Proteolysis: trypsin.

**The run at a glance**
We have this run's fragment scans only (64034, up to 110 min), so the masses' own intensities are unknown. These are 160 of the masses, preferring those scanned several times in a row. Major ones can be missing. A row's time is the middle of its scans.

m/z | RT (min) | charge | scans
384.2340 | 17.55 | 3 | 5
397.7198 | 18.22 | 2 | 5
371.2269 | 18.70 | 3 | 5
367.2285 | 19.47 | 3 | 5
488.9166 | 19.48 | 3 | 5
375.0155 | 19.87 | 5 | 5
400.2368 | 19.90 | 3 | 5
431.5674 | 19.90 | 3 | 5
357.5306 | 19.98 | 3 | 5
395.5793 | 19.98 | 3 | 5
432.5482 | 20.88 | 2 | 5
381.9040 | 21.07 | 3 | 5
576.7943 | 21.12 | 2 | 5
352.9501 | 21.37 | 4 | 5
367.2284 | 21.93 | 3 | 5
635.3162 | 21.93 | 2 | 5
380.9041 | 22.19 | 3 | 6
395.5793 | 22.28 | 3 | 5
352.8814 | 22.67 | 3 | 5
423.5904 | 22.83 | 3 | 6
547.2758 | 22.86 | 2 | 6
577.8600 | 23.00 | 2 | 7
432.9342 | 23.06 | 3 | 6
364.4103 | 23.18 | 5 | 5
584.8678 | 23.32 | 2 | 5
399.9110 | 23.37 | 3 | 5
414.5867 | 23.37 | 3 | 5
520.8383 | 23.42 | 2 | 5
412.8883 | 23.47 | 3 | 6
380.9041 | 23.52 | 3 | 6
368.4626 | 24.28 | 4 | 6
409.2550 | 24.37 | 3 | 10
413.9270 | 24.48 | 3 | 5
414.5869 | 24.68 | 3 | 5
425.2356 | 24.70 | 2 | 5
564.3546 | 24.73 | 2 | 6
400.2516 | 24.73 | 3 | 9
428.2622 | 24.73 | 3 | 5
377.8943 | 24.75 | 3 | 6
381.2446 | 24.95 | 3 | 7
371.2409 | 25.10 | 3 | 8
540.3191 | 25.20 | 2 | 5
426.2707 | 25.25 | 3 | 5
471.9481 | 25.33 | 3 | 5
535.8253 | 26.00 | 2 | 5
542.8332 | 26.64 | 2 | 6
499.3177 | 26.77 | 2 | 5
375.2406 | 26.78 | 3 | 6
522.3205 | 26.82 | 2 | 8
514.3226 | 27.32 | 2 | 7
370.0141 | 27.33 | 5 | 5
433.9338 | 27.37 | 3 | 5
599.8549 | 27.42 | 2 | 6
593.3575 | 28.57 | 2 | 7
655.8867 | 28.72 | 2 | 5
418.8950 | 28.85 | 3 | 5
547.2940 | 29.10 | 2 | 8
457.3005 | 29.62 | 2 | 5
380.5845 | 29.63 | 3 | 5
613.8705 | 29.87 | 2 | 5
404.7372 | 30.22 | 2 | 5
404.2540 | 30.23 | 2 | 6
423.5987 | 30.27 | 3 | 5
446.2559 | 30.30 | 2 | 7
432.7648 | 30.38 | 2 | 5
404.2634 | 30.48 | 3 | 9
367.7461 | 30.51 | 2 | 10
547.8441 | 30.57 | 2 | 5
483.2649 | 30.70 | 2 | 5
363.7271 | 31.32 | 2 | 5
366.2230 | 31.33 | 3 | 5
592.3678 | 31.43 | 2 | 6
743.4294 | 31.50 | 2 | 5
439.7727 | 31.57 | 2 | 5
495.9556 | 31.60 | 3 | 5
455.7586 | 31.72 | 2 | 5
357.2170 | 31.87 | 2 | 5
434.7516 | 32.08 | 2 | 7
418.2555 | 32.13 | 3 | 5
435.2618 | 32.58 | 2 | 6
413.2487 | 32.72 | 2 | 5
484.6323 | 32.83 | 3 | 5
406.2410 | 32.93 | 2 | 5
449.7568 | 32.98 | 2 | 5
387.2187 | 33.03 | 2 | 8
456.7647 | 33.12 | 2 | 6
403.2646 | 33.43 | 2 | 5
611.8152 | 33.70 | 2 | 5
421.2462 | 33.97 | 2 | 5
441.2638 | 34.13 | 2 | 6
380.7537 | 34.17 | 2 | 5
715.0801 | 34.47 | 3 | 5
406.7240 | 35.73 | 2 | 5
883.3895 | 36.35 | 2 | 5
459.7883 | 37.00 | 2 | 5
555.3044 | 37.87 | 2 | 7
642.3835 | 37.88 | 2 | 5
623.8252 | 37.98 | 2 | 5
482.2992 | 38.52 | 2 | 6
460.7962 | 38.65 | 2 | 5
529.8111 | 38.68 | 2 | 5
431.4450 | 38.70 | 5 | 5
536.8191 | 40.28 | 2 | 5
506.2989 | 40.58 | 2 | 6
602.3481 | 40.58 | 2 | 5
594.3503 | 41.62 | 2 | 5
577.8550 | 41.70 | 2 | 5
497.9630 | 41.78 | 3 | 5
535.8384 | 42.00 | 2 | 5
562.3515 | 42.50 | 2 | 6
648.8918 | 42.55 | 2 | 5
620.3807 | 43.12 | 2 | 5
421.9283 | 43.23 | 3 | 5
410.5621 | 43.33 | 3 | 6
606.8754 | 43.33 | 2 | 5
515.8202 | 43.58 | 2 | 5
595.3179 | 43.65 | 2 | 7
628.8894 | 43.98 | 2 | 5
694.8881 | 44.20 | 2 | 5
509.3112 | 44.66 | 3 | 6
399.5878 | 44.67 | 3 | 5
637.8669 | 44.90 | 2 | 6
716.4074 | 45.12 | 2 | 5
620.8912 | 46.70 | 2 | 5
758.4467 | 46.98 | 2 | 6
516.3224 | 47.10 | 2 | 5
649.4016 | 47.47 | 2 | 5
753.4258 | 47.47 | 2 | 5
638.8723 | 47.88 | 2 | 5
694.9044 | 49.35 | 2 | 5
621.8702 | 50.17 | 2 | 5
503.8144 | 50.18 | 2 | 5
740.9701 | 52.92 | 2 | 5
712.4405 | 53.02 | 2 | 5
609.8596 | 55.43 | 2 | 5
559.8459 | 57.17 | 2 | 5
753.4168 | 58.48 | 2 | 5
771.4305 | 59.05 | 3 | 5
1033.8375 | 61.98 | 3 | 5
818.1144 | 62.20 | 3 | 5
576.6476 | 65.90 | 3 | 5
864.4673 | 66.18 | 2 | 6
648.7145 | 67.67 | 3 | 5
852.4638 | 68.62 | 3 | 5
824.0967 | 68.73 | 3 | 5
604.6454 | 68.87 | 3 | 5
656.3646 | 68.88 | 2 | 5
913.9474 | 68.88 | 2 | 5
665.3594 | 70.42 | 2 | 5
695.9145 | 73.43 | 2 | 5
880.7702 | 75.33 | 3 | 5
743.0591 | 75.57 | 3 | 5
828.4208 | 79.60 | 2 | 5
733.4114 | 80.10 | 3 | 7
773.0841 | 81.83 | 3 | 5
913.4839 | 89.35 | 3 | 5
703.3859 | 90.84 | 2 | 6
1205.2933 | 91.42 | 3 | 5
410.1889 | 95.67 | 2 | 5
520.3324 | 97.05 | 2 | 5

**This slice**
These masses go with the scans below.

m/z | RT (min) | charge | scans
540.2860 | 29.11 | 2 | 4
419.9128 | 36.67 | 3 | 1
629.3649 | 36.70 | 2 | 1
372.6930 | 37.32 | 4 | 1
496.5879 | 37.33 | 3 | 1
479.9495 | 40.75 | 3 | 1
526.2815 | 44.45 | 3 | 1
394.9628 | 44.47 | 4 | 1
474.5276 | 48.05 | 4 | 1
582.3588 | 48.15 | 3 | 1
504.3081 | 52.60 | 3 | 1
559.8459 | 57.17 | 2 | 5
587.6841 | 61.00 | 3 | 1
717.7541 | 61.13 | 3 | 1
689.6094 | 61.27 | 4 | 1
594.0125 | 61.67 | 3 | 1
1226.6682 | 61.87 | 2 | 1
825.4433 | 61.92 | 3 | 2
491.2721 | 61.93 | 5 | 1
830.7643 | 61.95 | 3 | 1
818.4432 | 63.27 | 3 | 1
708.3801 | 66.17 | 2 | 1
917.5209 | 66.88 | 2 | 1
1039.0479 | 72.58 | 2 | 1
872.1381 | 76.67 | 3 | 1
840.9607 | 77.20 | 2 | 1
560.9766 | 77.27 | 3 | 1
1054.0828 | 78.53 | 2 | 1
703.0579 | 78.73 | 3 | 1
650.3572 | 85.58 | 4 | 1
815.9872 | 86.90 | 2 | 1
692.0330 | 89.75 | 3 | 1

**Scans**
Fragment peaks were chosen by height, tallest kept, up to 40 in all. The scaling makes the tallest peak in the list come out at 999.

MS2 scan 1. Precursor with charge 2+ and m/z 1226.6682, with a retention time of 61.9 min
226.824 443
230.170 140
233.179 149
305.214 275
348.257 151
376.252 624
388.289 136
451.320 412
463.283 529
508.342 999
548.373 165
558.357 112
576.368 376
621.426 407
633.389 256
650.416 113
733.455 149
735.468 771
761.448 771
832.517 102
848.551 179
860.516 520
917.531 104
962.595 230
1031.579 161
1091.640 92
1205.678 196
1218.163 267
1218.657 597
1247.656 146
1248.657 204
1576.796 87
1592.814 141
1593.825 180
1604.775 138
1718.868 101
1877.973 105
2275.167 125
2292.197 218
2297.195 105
First choice: [+304.2071]-ASIGQVGNTDNENINLGK[+304.2071]
Estimated confidence: firm, 99%
Marked peaks:
* 508.34 = y(2)
* 735.47 = y(4)
* 761.45 = b(5)
* 376.25 = b(1)
* 1218.66 = precursor-NH3++ isotope
* 463.28 = b(2)
* 860.52 = b(6)
* 451.32 = y(1)
* 621.43 = y(3)
* 576.37 = b(3)
* 305.21 = tag ion
* 1218.16 = precursor-NH3++
* 633.39 = b(4)
* 962.60 = y(6)
* 1248.66 = b(10) isotope
* 1205.68 = y(8)
* 1593.83 = y(12) isotope
* 848.55 = y(5)
* 548.37 = a(3)
* 1031.58 = b(8)
* 348.26 = a(1)
* 733.46 = a(5)
* 1247.66 = b(10)
* 1592.81 = y(12)
* 1604.78 = b(13)
* 558.36 = b(3)-H2O
* 917.53 = b(7)
* 832.52 = a(6)
* 1091.64 = y(7)
* 1576.80 = a(13)

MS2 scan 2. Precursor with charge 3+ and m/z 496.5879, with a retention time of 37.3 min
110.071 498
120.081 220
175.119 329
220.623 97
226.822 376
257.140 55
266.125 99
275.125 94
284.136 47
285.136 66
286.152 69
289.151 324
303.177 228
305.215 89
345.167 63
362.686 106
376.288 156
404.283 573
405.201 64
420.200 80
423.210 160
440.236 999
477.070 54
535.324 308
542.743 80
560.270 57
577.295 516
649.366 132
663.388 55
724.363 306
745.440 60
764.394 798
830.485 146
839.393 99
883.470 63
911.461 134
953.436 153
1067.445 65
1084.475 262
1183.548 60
First choice: [+304.2071]-VMNDFHHQR
Estimated confidence: firm, 99%
Marked peaks:
* 440.24 = y(3)
* 764.39 = b(4)
* 404.28 = b(1)
* 577.30 = y(4)
* 110.07 = immonium H
* 175.12 = y(1)
* 289.15 = y(4)++
* 535.32 = b(2)
* 724.36 = y(5)
* 1084.48 = y(8)
* 303.18 = y(2)
* 120.08 = immonium F
* 423.21 = y(3)-NH3
* 376.29 = a(1)
* 953.44 = y(7)
* 911.46 = b(5)
* 649.37 = b(3)
* 362.69 = y(5)++
* 839.39 = y(6)
* 266.13 = internal HQ
* 220.62 = y(3)++
* 275.13 = internal HH
* 305.22 = tag ion
* 542.74 = y(8)++
* 420.20 = y(6)++
* 286.15 = y(2)-NH3
* 285.14 = internal FH
* 1067.45 = y(8)-NH3
* 883.47 = a(5)
* 560.27 = y(4)-NH3
* 257.14 = internal FH-CO

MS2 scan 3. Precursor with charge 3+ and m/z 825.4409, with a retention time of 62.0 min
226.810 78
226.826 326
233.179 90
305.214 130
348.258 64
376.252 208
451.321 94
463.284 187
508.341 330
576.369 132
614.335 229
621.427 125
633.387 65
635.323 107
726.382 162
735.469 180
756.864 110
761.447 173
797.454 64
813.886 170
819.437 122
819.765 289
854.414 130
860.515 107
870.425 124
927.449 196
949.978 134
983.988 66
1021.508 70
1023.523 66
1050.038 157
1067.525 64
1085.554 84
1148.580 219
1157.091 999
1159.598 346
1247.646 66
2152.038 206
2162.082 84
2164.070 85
First choice: not identified

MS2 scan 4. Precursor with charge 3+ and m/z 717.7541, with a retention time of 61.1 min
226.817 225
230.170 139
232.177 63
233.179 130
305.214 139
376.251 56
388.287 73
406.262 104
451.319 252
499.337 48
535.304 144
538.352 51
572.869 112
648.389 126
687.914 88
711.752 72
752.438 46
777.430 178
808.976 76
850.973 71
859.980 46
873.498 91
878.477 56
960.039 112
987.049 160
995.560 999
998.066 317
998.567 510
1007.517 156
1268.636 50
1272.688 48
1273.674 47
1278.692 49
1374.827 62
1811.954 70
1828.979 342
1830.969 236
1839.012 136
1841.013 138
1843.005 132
First choice: [+304.2071]-TELETEFNK[+304.2071]K[+304.2071]
Estimated confidence: firm, 99%
Marked peaks:
* 451.32 = y(1)
* 777.43 = b(4)
* 1007.52 = b(6)
* 535.30 = b(2)
* 305.21 = tag ion
* 648.39 = b(3)
* 572.87 = y(4)++
* 406.26 = b(1)
* 873.50 = y(9)++
* 687.91 = y(6)++
* 808.98 = y(8)++
* 711.75 = precursor-H2O+++
* 850.97 = b(9)++
* 1374.83 = y(6)
* 878.48 = b(5)
* 1268.64 = b(8)
* 499.34 = y(3)++
* 752.44 = y(7)++

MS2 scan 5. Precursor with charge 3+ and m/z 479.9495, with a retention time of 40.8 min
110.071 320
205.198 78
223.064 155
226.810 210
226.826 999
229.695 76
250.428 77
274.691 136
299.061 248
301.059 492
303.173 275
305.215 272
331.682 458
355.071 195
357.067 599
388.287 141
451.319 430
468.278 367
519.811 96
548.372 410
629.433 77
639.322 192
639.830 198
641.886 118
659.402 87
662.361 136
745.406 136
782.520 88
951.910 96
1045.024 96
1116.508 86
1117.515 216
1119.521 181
First choice: [+304.2071]-YHGVEPK[+304.2071]
Estimated confidence: good, 95%
Marked peaks:
* 331.68 = b(3)++
* 451.32 = y(1)
* 548.37 = y(2)
* 468.28 = b(1)
* 110.07 = immonium H
* 303.17 = b(2)++
* 305.22 = tag ion
* 662.36 = b(3)
* 274.69 = y(2)++
* 659.40 = y(3)-H2O

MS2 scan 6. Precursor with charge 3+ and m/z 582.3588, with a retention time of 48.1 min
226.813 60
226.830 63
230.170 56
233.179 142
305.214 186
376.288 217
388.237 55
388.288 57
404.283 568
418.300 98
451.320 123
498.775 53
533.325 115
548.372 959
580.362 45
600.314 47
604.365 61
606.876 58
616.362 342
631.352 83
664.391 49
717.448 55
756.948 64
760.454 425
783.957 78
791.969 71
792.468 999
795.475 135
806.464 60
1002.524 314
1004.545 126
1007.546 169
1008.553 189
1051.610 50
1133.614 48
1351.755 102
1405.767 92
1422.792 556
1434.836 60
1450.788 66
First choice: [+304.2071]-LDEAK[+304.2071]EK[+304.2071]
Estimated confidence: good, 90%
Marked peaks:
* 305.21 = tag ion
* 451.32 = y(1)
* 533.33 = b(2)
* 418.30 = b(1)
* 606.88 = y(5)++
* 664.39 = y(6)++
* 580.36 = y(2)

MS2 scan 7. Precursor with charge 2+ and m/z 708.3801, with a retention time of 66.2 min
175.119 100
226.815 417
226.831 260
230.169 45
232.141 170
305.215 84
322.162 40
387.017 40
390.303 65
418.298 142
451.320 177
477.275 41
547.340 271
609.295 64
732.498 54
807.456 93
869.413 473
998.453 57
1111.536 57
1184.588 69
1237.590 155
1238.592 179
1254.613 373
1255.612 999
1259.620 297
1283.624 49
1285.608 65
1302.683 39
First choice: [+304.2071]-LEPYFTEGR
Estimated confidence: firm, 98%
Marked peaks:
* 869.41 = y(7)
* 547.34 = b(2)
* 232.14 = y(2)
* 418.30 = b(1)
* 175.12 = y(1)
* 807.46 = b(4)
* 305.22 = tag ion
* 390.30 = a(1)
* 609.30 = y(5)
* 998.45 = y(8)

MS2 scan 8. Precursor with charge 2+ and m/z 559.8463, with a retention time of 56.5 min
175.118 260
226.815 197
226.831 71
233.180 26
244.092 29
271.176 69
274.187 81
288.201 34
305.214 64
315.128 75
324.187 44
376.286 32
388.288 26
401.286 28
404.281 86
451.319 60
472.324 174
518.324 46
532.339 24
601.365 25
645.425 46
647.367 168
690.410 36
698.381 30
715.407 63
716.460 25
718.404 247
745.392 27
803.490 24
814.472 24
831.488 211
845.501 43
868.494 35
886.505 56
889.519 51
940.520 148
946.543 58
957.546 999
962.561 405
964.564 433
First choice: [+304.2071]-VNEALLR
Estimated confidence: firm, 99%
Marked peaks:
* 175.12 = y(1)
* 718.40 = b(4)
* 831.49 = b(5)
* 472.32 = y(4)
* 647.37 = b(3)
* 404.28 = b(1)
* 315.13 = internal NEA
* 271.18 = y(2)-NH3
* 305.21 = tag ion
* 715.41 = y(6)
* 518.32 = b(2)
* 690.41 = a(4)
* 288.20 = y(2)
* 376.29 = a(1)
* 698.38 = y(6)-NH3
* 401.29 = y(3)
* 601.37 = y(5)
* 803.49 = a(5)
Another precursor seems to contribute: [+304.2071]-AGVLAEVR, 2+, precursor 559.85. Ions: y(2) 274.19, b(3) 532.34, b(4) 645.43, b(5) 716.46, b(6) 845.50

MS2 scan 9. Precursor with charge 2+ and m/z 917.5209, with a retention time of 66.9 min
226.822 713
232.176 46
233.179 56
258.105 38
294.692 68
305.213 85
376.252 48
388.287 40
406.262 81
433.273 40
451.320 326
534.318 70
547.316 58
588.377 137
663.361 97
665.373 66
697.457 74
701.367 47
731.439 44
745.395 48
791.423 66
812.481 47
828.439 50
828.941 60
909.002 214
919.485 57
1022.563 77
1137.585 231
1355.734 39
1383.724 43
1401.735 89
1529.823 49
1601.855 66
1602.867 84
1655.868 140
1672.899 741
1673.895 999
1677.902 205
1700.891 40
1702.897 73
First choice: [+304.2071]-AEFVRDDVFK[+304.2071]
Estimated confidence: firm, 99%
Marked peaks:
* 451.32 = y(1)
* 1137.59 = b(7)
* 909.00 = precursor-NH3++
* 305.21 = tag ion
* 1022.56 = b(6)
* 697.46 = y(3)
* 665.37 = y(8)++
* 376.25 = b(1)
* 812.48 = y(4)
* 1383.72 = b(9)
* 1355.73 = a(9)

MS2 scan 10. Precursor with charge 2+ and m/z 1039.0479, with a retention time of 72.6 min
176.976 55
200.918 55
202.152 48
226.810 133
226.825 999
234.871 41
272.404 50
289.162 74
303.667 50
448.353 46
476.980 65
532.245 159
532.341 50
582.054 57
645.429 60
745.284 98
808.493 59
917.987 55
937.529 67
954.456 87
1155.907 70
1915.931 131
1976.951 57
First choice: [+304.2071]-GIGIYEVSPPLDQDNR
Estimated confidence: good, 90%
Marked peaks:
* 532.25 = y(4)
* 954.46 = y(8)
* 289.16 = y(2)
* 937.53 = b(6)
* 645.43 = b(4)
* 808.49 = b(5)
* 532.34 = b(3)

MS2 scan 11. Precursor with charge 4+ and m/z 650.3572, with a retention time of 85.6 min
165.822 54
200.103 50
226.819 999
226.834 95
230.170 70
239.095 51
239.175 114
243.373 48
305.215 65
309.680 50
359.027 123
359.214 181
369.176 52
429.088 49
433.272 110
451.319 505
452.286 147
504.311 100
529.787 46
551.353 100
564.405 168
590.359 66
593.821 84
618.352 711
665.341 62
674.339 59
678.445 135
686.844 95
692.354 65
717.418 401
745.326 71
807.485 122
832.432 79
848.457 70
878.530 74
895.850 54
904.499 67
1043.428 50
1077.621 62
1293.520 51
First choice: [+304.2071]-GAANVMTSVDASLAQAENLK[+304.2071]
Estimated confidence: firm, 99%
Marked peaks:
* 618.35 = b(4)
* 451.32 = y(1)
* 717.42 = b(5)
* 564.41 = y(2)
* 678.45 = y(3)
* 807.49 = y(4)
* 433.27 = b(2)
* 504.31 = b(3)
* 878.53 = y(5)
* 848.46 = b(6)
* 590.36 = a(4)
* 305.22 = tag ion
* 1077.62 = y(7)
* 200.10 = internal AQ

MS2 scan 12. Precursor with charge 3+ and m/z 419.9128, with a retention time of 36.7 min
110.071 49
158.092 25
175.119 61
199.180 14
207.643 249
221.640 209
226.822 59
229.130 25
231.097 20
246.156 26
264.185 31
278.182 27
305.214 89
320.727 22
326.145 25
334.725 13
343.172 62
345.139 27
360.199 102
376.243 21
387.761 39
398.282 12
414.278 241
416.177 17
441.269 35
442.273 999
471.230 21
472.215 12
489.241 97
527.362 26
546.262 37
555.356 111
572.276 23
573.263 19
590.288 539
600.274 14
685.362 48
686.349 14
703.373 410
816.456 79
First choice: [+304.2071]-HILTENAR
Estimated confidence: firm, 99%
Marked peaks:
* 442.27 = b(1)
* 590.29 = y(5)
* 703.37 = y(6)
* 414.28 = a(1)
* 221.64 = b(1)++
* 555.36 = b(2)
* 360.20 = y(3)
* 489.24 = y(4)
* 305.21 = tag ion
* 816.46 = y(7)
* 343.17 = y(3)-NH3
* 175.12 = y(1)
* 110.07 = immonium H
* 685.36 = y(6)-H2O
* 278.18 = b(2)++
* 345.14 = internal TEN
* 527.36 = a(2)
* 246.16 = y(2)
* 158.09 = y(1)-NH3
* 229.13 = y(2)-NH3
* 572.28 = y(5)-H2O
* 471.23 = y(4)-H2O
* 376.24 = b(4)-H2O++
* 231.10 = internal TE
* 573.26 = y(5)-NH3
* 416.18 = internal TENA
* 686.35 = y(6)-NH3
* 334.73 = b(3)++
* 472.22 = y(4)-NH3

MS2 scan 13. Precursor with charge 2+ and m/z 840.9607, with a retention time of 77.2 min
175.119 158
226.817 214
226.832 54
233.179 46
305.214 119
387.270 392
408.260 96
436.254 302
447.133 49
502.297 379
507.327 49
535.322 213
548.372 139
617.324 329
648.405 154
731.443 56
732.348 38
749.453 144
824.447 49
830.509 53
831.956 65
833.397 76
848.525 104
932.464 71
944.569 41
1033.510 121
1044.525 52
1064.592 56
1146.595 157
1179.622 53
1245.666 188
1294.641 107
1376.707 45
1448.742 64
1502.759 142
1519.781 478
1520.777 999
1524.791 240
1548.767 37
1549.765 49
First choice: [+304.2071]-MVLTVTDDDLVR
Estimated confidence: firm, 99%
Marked peaks:
* 387.27 = y(3)
* 502.30 = y(4)
* 617.32 = y(5)
* 436.25 = b(1)
* 535.32 = b(2)
* 1245.67 = y(11)
* 175.12 = y(1)
* 1146.60 = y(10)
* 648.41 = b(3)
* 749.45 = b(4)
* 1033.51 = y(9)
* 305.21 = tag ion
* 1294.64 = b(9)
* 848.53 = b(5)
* 408.26 = a(1)
* 833.40 = y(7)
* 932.46 = y(8)
* 831.96 = precursor-H2O++
* 1064.59 = b(7)
* 731.44 = b(4)-H2O
* 1179.62 = b(8)
* 830.51 = b(5)-H2O
* 447.13 = internal TDDD
* 507.33 = a(2)
* 732.35 = y(6)

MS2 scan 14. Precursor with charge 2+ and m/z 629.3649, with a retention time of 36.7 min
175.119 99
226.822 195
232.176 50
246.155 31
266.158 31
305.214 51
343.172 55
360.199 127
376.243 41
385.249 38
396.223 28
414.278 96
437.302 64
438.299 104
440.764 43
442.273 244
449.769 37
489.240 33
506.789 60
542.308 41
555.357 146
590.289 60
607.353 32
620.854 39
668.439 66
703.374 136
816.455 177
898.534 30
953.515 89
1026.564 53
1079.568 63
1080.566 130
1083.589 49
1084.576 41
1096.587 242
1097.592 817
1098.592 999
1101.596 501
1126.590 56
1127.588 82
Same neutral mass as scan 12, at another charge and at about the same time. The peaks in common include that scan's b(2), y(1), y(2), y(3), y(4), y(5), y(6) and y(7).
First choice: [+304.2071]-HILTENAR
Estimated confidence: firm, 99%
Marked peaks:
* 442.27 = b(1)
* 816.46 = y(7)
* 555.36 = b(2)
* 703.37 = y(6)
* 360.20 = y(3)
* 175.12 = y(1)
* 414.28 = a(1)
* 668.44 = b(3)
* 506.79 = b(6)++
* 590.29 = y(5)
* 343.17 = y(3)-NH3
* 305.21 = tag ion
* 440.76 = b(5)-H2O++
* 376.24 = b(4)-H2O++
* 542.31 = b(7)++
* 620.85 = precursor-NH3++
* 385.25 = b(4)++
* 449.77 = b(5)++
* 489.24 = y(4)
* 246.16 = y(2)
* 898.53 = b(5)

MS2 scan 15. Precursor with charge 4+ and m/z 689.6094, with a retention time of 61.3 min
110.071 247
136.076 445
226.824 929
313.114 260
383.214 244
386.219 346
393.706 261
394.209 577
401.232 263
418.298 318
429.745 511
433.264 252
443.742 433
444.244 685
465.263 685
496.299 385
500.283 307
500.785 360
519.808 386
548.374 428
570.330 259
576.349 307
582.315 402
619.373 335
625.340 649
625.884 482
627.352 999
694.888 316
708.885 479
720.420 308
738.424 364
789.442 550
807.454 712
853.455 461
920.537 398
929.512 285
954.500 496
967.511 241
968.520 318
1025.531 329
First choice: [+304.2071]-VM[+15.9949]IHQPLGGYQGQ[+0.9840]ATDIEIHAR
Estimated confidence: tentative, 50%
Also possible: [+304.2071]-VM[+15.9949]IHQPLGGYQ[+0.9840]GQATDIEIHAR (tentative, 45%)
These differ only in where the modification sits.
Marked peaks for the leading candidate:
* 627.35 = b(9)++
* 465.26 = b(5)++
* 625.34 = y(5)
* 954.50 = y(8)
* 708.89 = b(10)++
* 853.46 = y(7)
* 136.08 = immonium Y
* 496.30 = y(4)
* 738.42 = y(6)
* 1025.53 = y(9)
* 720.42 = y(6)-H2O
* 929.51 = b(5)
* 401.23 = b(4)++
* 570.33 = b(7)++
* 110.07 = immonium H
* 383.21 = y(3)

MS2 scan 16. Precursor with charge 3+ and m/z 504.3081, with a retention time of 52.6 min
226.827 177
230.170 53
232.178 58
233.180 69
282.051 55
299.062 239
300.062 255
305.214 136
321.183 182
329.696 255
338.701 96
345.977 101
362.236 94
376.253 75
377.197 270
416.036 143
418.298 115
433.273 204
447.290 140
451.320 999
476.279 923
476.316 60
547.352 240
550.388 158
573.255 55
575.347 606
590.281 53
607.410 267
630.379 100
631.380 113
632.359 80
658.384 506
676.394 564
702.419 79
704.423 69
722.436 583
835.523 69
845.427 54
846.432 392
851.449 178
First choice: [+304.2071]-GNVTIN[+0.9840]GVK[+304.2071]
Estimated confidence: firm, 99%
Marked peaks:
* 451.32 = y(1)
* 476.28 = b(2)
* 575.35 = b(3)
* 722.44 = y(4)
* 676.39 = b(4)
* 658.38 = b(4)-H2O
* 607.41 = y(3)
* 547.35 = a(3)
* 550.39 = y(2)
* 305.21 = tag ion
* 362.24 = b(1)
* 704.42 = y(4)-H2O
* 835.52 = y(5)

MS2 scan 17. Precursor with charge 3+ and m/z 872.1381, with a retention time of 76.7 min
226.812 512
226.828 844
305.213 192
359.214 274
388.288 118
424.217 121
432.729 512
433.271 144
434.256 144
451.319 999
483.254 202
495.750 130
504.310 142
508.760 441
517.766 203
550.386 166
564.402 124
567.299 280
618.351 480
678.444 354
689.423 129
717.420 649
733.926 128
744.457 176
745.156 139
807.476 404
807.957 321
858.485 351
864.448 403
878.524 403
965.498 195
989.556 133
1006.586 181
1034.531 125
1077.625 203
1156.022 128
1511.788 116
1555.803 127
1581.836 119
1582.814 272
Relative to scan 11, the neutral mass is about 15.99 Da heavier. Recurring here: scan 11's b(3), b(4), b(5), y(1), y(2), y(3), y(5) and y(7). Shifted by that mass: that scan's b(6) to 864.45.
First choice: [+304.2071]-GAANVM[+15.9949]TSVDASLAQAENLK[+304.2071]
Estimated confidence: firm, 99%
Marked peaks:
* 451.32 = y(1)
* 717.42 = b(5)
* 618.35 = b(4)
* 878.52 = y(5)
* 864.45 = b(6)
* 678.44 = y(3)
* 1077.63 = y(7)
* 965.50 = b(7)
* 305.21 = tag ion
* 1006.59 = y(6)
* 433.27 = b(2)
* 504.31 = b(3)
* 989.56 = y(6)-NH3
* 689.42 = a(5)
* 1034.53 = b(8)-H2O
* 564.40 = y(2)

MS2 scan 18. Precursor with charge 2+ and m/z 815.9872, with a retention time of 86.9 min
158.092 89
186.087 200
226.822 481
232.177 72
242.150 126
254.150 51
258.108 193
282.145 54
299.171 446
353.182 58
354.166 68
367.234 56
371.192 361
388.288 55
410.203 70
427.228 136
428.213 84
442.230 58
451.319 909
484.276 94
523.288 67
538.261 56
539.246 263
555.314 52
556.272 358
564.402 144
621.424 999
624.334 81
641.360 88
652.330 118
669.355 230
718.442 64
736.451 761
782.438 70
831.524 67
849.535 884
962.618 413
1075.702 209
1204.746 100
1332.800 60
First choice: NALQELIIDGIK[+304.2071]
Estimated confidence: firm, 99%
Marked peaks:
* 621.42 = y(3)
* 451.32 = y(1)
* 849.54 = y(5)
* 736.45 = y(4)
* 299.17 = b(3)
* 962.62 = y(6)
* 371.19 = internal LQE
* 556.27 = b(5)
* 539.25 = b(5)-NH3
* 669.36 = b(6)
* 1075.70 = y(7)
* 186.09 = b(2)
* 258.11 = internal QE
* 564.40 = y(2)
* 427.23 = b(4)
* 242.15 = internal LQ
* 652.33 = b(6)-NH3
* 1204.75 = y(8)
* 484.28 = internal LQEL
* 158.09 = a(2)
* 641.36 = a(6)
* 782.44 = b(7)
* 410.20 = b(4)-NH3
* 831.52 = y(5)-H2O
* 718.44 = y(4)-H2O
* 1332.80 = y(9)
* 353.18 = internal LQE-H2O
* 442.23 = internal ALQE
* 538.26 = b(5)-H2O
* 282.15 = b(3)-NH3

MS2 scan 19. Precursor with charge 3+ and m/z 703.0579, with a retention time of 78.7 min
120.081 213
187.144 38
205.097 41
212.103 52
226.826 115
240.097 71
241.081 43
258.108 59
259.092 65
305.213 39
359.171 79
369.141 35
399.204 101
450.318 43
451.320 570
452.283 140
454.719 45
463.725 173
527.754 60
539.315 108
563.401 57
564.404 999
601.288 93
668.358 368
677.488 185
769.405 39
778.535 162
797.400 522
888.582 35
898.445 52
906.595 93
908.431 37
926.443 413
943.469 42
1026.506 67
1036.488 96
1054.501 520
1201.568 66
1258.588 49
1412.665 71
First choice: [+304.2071]-FSEEEQFGATIIK[+304.2071]
Estimated confidence: firm, 99%
Marked peaks:
* 564.40 = y(2)
* 451.32 = y(1)
* 797.40 = b(4)
* 1054.50 = b(6)
* 926.44 = b(5)
* 668.36 = b(3)
* 120.08 = immonium F
* 677.49 = y(3)
* 778.54 = y(4)
* 452.28 = b(1)
* 539.32 = b(2)
* 1036.49 = b(6)-H2O
* 906.60 = y(6)
* 240.10 = internal EQ-H2O
* 1412.67 = b(10)-H2O
* 1026.51 = a(6)
* 1201.57 = b(7)
* 259.09 = internal EE
* 258.11 = internal EQ
* 898.45 = a(5)
* 1258.59 = b(8)
* 241.08 = internal EE-H2O
* 205.10 = internal FG
* 305.21 = tag ion
* 769.41 = a(4)
* 908.43 = b(5)-H2O
* 888.58 = y(6)-H2O

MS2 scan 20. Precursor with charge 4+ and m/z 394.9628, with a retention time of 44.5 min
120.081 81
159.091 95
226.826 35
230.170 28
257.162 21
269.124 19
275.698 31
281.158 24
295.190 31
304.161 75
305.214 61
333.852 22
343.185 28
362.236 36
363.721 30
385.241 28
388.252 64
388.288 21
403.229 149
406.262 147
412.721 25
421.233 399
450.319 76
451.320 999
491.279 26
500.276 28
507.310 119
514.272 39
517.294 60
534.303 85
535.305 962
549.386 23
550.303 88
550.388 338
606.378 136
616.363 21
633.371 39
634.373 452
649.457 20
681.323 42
First choice: [+304.2071]-QRHDWFVER
Estimated confidence: firm, 99%
Marked peaks:
* 421.23 = b(4)++
* 403.23 = y(3)
* 159.09 = immonium W
* 550.30 = y(4)
* 120.08 = immonium F
* 304.16 = y(2)
* 305.21 = tag ion
* 514.27 = b(5)++
* 295.19 = b(2)++
* 363.72 = b(3)++
* 343.19 = b(5)+++
* 412.72 = b(4)-NH3++
* 281.16 = b(4)+++

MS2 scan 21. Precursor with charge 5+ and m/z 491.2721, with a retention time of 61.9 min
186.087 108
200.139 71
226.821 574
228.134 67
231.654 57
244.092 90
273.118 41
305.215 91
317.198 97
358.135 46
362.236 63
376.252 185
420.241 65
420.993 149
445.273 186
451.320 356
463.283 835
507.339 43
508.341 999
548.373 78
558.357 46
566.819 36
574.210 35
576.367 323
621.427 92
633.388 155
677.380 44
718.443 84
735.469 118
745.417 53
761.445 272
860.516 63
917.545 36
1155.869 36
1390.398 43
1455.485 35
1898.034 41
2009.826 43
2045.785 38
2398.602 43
The same neutral mass as scan 1, in a different charge state and at about the same time. Shared peaks include scan 1's b(4), b(5), b(6), b(7), y(1), y(2), y(3) and y(4).
First choice: [+304.2071]-ASIGQVGNTDNENINLGK[+304.2071]
Estimated confidence: firm, 99%
Marked peaks:
* 508.34 = y(2)
* 463.28 = b(2)
* 451.32 = y(1)
* 576.37 = b(3)
* 761.45 = b(5)
* 445.27 = b(2)-H2O
* 376.25 = b(1)
* 633.39 = b(4)
* 735.47 = y(4)
* 186.09 = internal GQ
* 621.43 = y(3)
* 305.22 = tag ion
* 244.09 = internal NE
* 718.44 = y(4)-NH3
* 548.37 = a(3)
* 200.14 = internal QV-CO
* 228.13 = internal QV
* 860.52 = b(6)
* 558.36 = b(3)-H2O
* 358.14 = internal NEN
* 273.12 = internal GNT
* 917.55 = b(7)

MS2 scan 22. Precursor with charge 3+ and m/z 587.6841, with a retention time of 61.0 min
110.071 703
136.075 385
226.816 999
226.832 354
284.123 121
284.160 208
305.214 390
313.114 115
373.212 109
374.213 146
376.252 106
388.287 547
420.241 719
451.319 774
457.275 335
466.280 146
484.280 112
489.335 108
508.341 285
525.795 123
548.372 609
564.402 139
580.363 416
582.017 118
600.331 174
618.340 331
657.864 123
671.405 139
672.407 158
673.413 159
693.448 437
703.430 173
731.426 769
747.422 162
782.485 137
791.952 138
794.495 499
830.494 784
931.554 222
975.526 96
First choice: [+304.2071]-DPTLVHTLEK[+304.2071]
Estimated confidence: firm, 99%
Marked peaks:
* 830.49 = b(5)
* 451.32 = y(1)
* 731.43 = b(4)
* 420.24 = b(1)
* 110.07 = immonium H
* 794.50 = y(4)
* 693.45 = y(3)
* 580.36 = y(2)
* 305.21 = tag ion
* 457.28 = y(5)-H2O++
* 618.34 = b(3)
* 931.55 = y(5)
* 600.33 = b(3)-H2O
* 703.43 = a(4)
* 466.28 = y(5)++
* 671.41 = y(9)++
* 525.80 = b(7)-H2O++
* 484.28 = b(6)++

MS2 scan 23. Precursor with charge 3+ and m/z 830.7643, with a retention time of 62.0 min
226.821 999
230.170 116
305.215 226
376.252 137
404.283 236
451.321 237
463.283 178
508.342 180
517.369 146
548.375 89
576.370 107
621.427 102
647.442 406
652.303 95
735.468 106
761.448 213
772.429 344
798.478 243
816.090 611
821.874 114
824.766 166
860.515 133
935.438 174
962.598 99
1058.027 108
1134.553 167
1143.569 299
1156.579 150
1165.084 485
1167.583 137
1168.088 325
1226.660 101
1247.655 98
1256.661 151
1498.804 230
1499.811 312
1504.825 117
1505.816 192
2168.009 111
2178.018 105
Relative to scan 21, the neutral mass is about 37.95 Da heavier. The peaks in common include that scan's b(2), b(3), b(5), b(6), y(1), y(2), y(3) and y(4).
First choice: [+304.2071]-ASIGQVGNTDNENINLGK[+304.2071] plus a calcium ion in place of two protons (+37.947 Da), site not determined
Estimated confidence: good, 90%
Marked peaks:
* 451.32 = y(1)
* 305.22 = tag ion
* 761.45 = b(5)
* 508.34 = y(2)
* 463.28 = b(2)
* 824.77 = precursor-H2O+++
* 376.25 = b(1)
* 860.52 = b(6)
* 1058.03 = y(17)++
* 576.37 = b(3)
* 735.47 = y(4)
* 621.43 = y(3)
* 962.60 = y(6)
* 1247.66 = b(10)
* 548.38 = a(3)

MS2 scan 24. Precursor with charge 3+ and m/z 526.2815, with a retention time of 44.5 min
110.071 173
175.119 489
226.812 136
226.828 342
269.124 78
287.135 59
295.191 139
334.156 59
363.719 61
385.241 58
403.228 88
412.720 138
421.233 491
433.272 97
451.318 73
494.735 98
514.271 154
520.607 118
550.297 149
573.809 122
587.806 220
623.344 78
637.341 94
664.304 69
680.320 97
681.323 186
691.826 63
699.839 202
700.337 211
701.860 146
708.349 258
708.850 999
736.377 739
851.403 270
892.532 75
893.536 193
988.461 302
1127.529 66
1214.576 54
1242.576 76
Same neutral mass as scan 20, in a different charge state and at about the same time. Shared peaks include scan 20's b(2)++, b(3)++, b(4)++, b(5)++, y(3) and y(4).
First choice: [+304.2071]-QRHDWFVER
Estimated confidence: firm, 99%
Marked peaks:
* 736.38 = y(5)
* 421.23 = b(4)++
* 175.12 = y(1)
* 988.46 = y(7)
* 851.40 = y(6)
* 587.81 = b(6)++
* 110.07 = immonium H
* 514.27 = b(5)++
* 550.30 = y(4)
* 701.86 = b(8)++
* 295.19 = b(2)++
* 412.72 = b(4)-NH3++
* 520.61 = precursor-NH3+++
* 494.74 = y(7)++
* 433.27 = b(1)
* 637.34 = b(7)++
* 403.23 = y(3)
* 1127.53 = y(8)-NH3
* 363.72 = b(3)++
* 334.16 = internal WF
* 287.14 = y(2)-NH3

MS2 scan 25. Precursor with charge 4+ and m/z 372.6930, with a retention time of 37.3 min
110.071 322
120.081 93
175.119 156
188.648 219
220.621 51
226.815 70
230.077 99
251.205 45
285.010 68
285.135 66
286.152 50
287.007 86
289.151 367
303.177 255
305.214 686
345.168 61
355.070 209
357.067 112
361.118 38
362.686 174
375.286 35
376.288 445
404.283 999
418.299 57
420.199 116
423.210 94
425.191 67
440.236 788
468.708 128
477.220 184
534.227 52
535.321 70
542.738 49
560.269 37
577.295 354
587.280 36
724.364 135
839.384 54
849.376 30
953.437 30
Same neutral mass as scan 2, at another charge and at about the same time. Shared peaks include scan 2's y(4), y(4)++, y(5), y(5)++, y(6), y(6)++, y(7) and y(8)++.
First choice: [+304.2071]-VMNDFHHQR
Estimated confidence: firm, 99%
Marked peaks:
* 404.28 = b(1)
* 440.24 = y(3)
* 305.21 = tag ion
* 376.29 = a(1)
* 289.15 = y(4)++
* 577.30 = y(4)
* 110.07 = immonium H
* 303.18 = y(2)
* 477.22 = y(7)++
* 362.69 = y(5)++
* 175.12 = y(1)
* 724.36 = y(5)
* 468.71 = y(7)-NH3++
* 420.20 = y(6)++
* 230.08 = internal ND
* 423.21 = y(3)-NH3
* 120.08 = immonium F
* 535.32 = b(2)
* 285.14 = internal FH
* 839.38 = y(6)
* 534.23 = y(8)-NH3++
* 220.62 = y(3)++
* 286.15 = y(2)-NH3
* 542.74 = y(8)++
* 361.12 = internal MND
* 560.27 = y(4)-NH3
* 953.44 = y(7)

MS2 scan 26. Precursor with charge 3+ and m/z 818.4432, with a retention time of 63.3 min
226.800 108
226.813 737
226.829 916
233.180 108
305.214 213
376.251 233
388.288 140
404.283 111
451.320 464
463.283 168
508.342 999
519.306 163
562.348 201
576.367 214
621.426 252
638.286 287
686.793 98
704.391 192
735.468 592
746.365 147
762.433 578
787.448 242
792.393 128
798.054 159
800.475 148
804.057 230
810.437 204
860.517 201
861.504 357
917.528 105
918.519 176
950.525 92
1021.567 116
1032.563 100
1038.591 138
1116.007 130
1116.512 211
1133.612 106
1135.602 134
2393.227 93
Against scan 21, this peptide measures about 0.98 Da heavier. Recurring here: that scan's b(1), b(2), b(3), y(1), y(2), y(3) and y(4). Shifted by that mass: scan 21's b(5) to 762.43, b(6) to 861.50, b(7) to 918.52.
First choice: [+304.2071]-ASIGQ[+0.9840]VGNTDNENINLGK[+304.2071]
Estimated confidence: good, 95%
Marked peaks:
* 508.34 = y(2)
* 735.47 = y(4)
* 762.43 = b(5)
* 451.32 = y(1)
* 861.50 = b(6)
* 621.43 = y(3)
* 376.25 = b(1)
* 576.37 = b(3)
* 305.21 = tag ion
* 918.52 = b(7)
* 463.28 = b(2)
* 1133.61 = b(9)
* 1032.56 = b(8)

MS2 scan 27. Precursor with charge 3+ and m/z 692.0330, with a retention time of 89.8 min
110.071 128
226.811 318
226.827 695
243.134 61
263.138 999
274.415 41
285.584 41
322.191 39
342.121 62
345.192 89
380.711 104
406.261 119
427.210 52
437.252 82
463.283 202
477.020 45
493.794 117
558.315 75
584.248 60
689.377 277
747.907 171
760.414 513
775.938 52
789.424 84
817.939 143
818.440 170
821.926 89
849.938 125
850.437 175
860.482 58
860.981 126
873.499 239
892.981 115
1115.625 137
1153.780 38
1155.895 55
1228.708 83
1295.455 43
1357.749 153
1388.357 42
First choice: none found

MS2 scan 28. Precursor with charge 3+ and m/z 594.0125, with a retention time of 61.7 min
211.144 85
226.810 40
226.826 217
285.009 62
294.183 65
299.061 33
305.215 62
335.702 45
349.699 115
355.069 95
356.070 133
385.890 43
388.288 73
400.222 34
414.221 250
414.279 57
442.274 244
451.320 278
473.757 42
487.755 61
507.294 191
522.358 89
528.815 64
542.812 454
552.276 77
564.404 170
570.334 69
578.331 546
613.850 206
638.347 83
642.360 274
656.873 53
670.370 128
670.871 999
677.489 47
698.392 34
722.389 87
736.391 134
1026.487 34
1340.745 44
First choice: [+304.2071]-HQQEFEILK[+304.2071]
Estimated confidence: firm, 99%
Marked peaks:
* 451.32 = y(1)
* 414.22 = b(4)++
* 442.27 = b(1)
* 564.40 = y(2)
* 349.70 = b(3)++
* 552.28 = b(6)++
* 570.33 = b(2)
* 305.22 = tag ion
* 487.76 = b(5)++
* 414.28 = a(1)
* 677.49 = y(3)
* 698.39 = b(3)

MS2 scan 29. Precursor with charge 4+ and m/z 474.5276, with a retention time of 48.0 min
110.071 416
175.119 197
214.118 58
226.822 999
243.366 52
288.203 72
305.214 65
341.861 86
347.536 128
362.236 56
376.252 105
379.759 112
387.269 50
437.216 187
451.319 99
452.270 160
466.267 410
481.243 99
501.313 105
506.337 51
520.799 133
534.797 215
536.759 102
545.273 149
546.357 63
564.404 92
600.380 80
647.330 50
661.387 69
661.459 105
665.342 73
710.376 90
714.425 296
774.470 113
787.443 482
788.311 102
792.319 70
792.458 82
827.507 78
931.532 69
First choice: [+304.2071]-RVEGGQHLNVNVLR
Estimated confidence: firm, 99%
Marked peaks:
* 110.07 = immonium H
* 466.27 = b(6)++
* 714.43 = y(6)
* 534.80 = b(7)++
* 175.12 = y(1)
* 501.31 = y(4)
* 600.38 = y(5)
* 827.51 = y(7)
* 288.20 = y(2)
* 931.53 = b(6)
* 305.21 = tag ion
* 387.27 = y(3)

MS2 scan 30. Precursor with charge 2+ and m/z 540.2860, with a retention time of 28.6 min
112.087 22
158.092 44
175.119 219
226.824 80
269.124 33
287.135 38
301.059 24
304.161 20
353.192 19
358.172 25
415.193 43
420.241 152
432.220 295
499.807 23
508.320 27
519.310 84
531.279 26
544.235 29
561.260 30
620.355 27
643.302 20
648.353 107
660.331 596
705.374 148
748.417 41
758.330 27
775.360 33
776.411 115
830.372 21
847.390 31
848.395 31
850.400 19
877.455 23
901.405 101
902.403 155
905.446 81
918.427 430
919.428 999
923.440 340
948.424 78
First choice: [+304.2071]-DVEGAER
Estimated confidence: firm, 99%
Marked peaks:
* 660.33 = y(6)
* 432.22 = y(4)
* 175.12 = y(1)
* 420.24 = b(1)
* 705.37 = b(4)
* 776.41 = b(5)
* 648.35 = b(3)
* 519.31 = b(2)
* 905.45 = b(6)
* 158.09 = y(1)-NH3
* 415.19 = y(4)-NH3
* 748.42 = a(5)
* 287.14 = y(2)-NH3
* 561.26 = y(5)
* 544.24 = y(5)-NH3
* 620.36 = a(3)
* 531.28 = precursor-H2O++
* 358.17 = y(3)-NH3
* 877.46 = a(6)
* 112.09 = immonium R-NH3
* 643.30 = y(6)-NH3
* 304.16 = y(2)

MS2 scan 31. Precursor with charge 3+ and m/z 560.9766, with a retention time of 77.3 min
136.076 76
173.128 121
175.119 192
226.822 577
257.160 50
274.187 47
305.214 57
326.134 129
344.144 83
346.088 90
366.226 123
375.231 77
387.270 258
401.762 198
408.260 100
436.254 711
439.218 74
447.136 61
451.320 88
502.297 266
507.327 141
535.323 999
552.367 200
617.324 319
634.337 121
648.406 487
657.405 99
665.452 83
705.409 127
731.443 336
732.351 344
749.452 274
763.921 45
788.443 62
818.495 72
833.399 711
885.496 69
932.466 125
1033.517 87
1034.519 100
Same neutral mass as scan 13, in a different charge state and at about the same time. The peaks in common include scan 13's y(1), y(3), y(4), y(5), y(6), y(7), y(8) and y(9).
First choice: [+304.2071]-MVLTVTDDDLVR
Estimated confidence: firm, 99%
Marked peaks:
* 535.32 = b(2)
* 436.25 = b(1)
* 833.40 = y(7)
* 648.41 = b(3)
* 732.35 = y(6)
* 731.44 = b(4)-H2O
* 617.32 = y(5)
* 749.45 = b(4)
* 502.30 = y(4)
* 387.27 = y(3)
* 175.12 = y(1)
* 507.33 = a(2)
* 932.47 = y(8)
* 1034.52 = y(9) isotope
* 408.26 = a(1)
* 346.09 = internal DDD
* 1033.52 = y(9)
* 344.14 = internal DDL
* 447.14 = internal TDDD
* 305.21 = tag ion
* 257.16 = y(2)-NH3
* 274.19 = y(2)

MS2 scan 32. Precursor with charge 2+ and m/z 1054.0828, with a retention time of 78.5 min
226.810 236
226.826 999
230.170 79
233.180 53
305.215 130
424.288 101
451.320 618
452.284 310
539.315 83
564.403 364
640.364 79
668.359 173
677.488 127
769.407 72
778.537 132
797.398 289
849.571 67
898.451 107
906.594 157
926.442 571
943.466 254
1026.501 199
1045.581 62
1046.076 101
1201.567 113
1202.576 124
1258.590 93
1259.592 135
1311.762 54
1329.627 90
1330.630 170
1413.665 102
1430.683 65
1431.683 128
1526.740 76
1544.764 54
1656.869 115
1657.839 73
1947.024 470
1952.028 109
The same neutral mass as scan 19, in a different charge state and at about the same time. Recurring here: that scan's b(5), b(7), b(8), y(1), y(2), y(3), y(4) and y(6).
First choice: [+304.2071]-FSEEEQFGATIIK[+304.2071]
Estimated confidence: firm, 99%
Marked peaks:
* 451.32 = y(1)
* 926.44 = b(5)
* 564.40 = y(2)
* 452.28 = b(1)
* 797.40 = b(4)
* 668.36 = b(3)
* 906.59 = y(6)
* 1259.59 = b(8) isotope
* 778.54 = y(4)
* 305.22 = tag ion
* 677.49 = y(3)
* 1202.58 = b(7) isotope
* 1201.57 = b(7)
* 898.45 = a(5)
* 424.29 = a(1)
* 1258.59 = b(8)
* 1329.63 = b(9)
* 539.32 = b(2)
* 640.36 = a(3)
* 1526.74 = b(11)-NH3
* 769.41 = a(4)
* 849.57 = y(5)
* 1430.68 = b(10)

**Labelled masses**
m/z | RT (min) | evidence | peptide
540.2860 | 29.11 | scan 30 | [+304.2071]-DVEGAER
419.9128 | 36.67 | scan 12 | [+304.2071]-HILTENAR
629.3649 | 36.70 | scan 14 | [+304.2071]-HILTENAR
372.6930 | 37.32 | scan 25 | [+304.2071]-VMNDFHHQR
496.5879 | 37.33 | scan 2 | [+304.2071]-VMNDFHHQR
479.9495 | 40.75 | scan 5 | [+304.2071]-YHGVEPK[+304.2071]
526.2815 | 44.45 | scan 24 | [+304.2071]-QRHDWFVER
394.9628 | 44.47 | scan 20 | [+304.2071]-QRHDWFVER
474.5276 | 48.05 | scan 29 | [+304.2071]-RVEGGQHLNVNVLR
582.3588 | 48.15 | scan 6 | [+304.2071]-LDEAK[+304.2071]EK[+304.2071]
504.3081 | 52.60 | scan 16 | [+304.2071]-GNVTIN[+0.9840]GVK[+304.2071]
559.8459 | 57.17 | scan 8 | [+304.2071]-VNEALLR
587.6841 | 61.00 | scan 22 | [+304.2071]-DPTLVHTLEK[+304.2071]
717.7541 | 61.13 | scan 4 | [+304.2071]-TELETEFNK[+304.2071]K[+304.2071]
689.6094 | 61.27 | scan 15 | [+304.2071]-VM[+15.9949]IHQPLGGYQGQ[+0.9840]ATDIEIHAR (site uncertain)
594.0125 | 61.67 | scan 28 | [+304.2071]-HQQEFEILK[+304.2071]
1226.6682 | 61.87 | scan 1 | [+304.2071]-ASIGQVGNTDNENINLGK[+304.2071]
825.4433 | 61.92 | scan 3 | unlabelled
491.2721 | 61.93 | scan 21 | [+304.2071]-ASIGQVGNTDNENINLGK[+304.2071]
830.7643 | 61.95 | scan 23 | [+304.2071]-ASIGQVGNTDNENINLGK[+304.2071] + a calcium ion in place of two protons (+37.947 Da) (site open)
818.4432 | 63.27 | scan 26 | [+304.2071]-ASIGQ[+0.9840]VGNTDNENINLGK[+304.2071]
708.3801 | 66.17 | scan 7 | [+304.2071]-LEPYFTEGR
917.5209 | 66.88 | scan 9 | [+304.2071]-AEFVRDDVFK[+304.2071]
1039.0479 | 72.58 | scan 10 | [+304.2071]-GIGIYEVSPPLDQDNR
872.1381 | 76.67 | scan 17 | [+304.2071]-GAANVM[+15.9949]TSVDASLAQAENLK[+304.2071]
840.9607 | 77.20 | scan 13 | [+304.2071]-MVLTVTDDDLVR
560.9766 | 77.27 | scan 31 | [+304.2071]-MVLTVTDDDLVR
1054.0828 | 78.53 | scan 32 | [+304.2071]-FSEEEQFGATIIK[+304.2071]
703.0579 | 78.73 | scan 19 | [+304.2071]-FSEEEQFGATIIK[+304.2071]
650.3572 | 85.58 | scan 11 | [+304.2071]-GAANVMTSVDASLAQAENLK[+304.2071]
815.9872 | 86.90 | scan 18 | NALQELIIDGIK[+304.2071]
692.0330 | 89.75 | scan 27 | unlabelled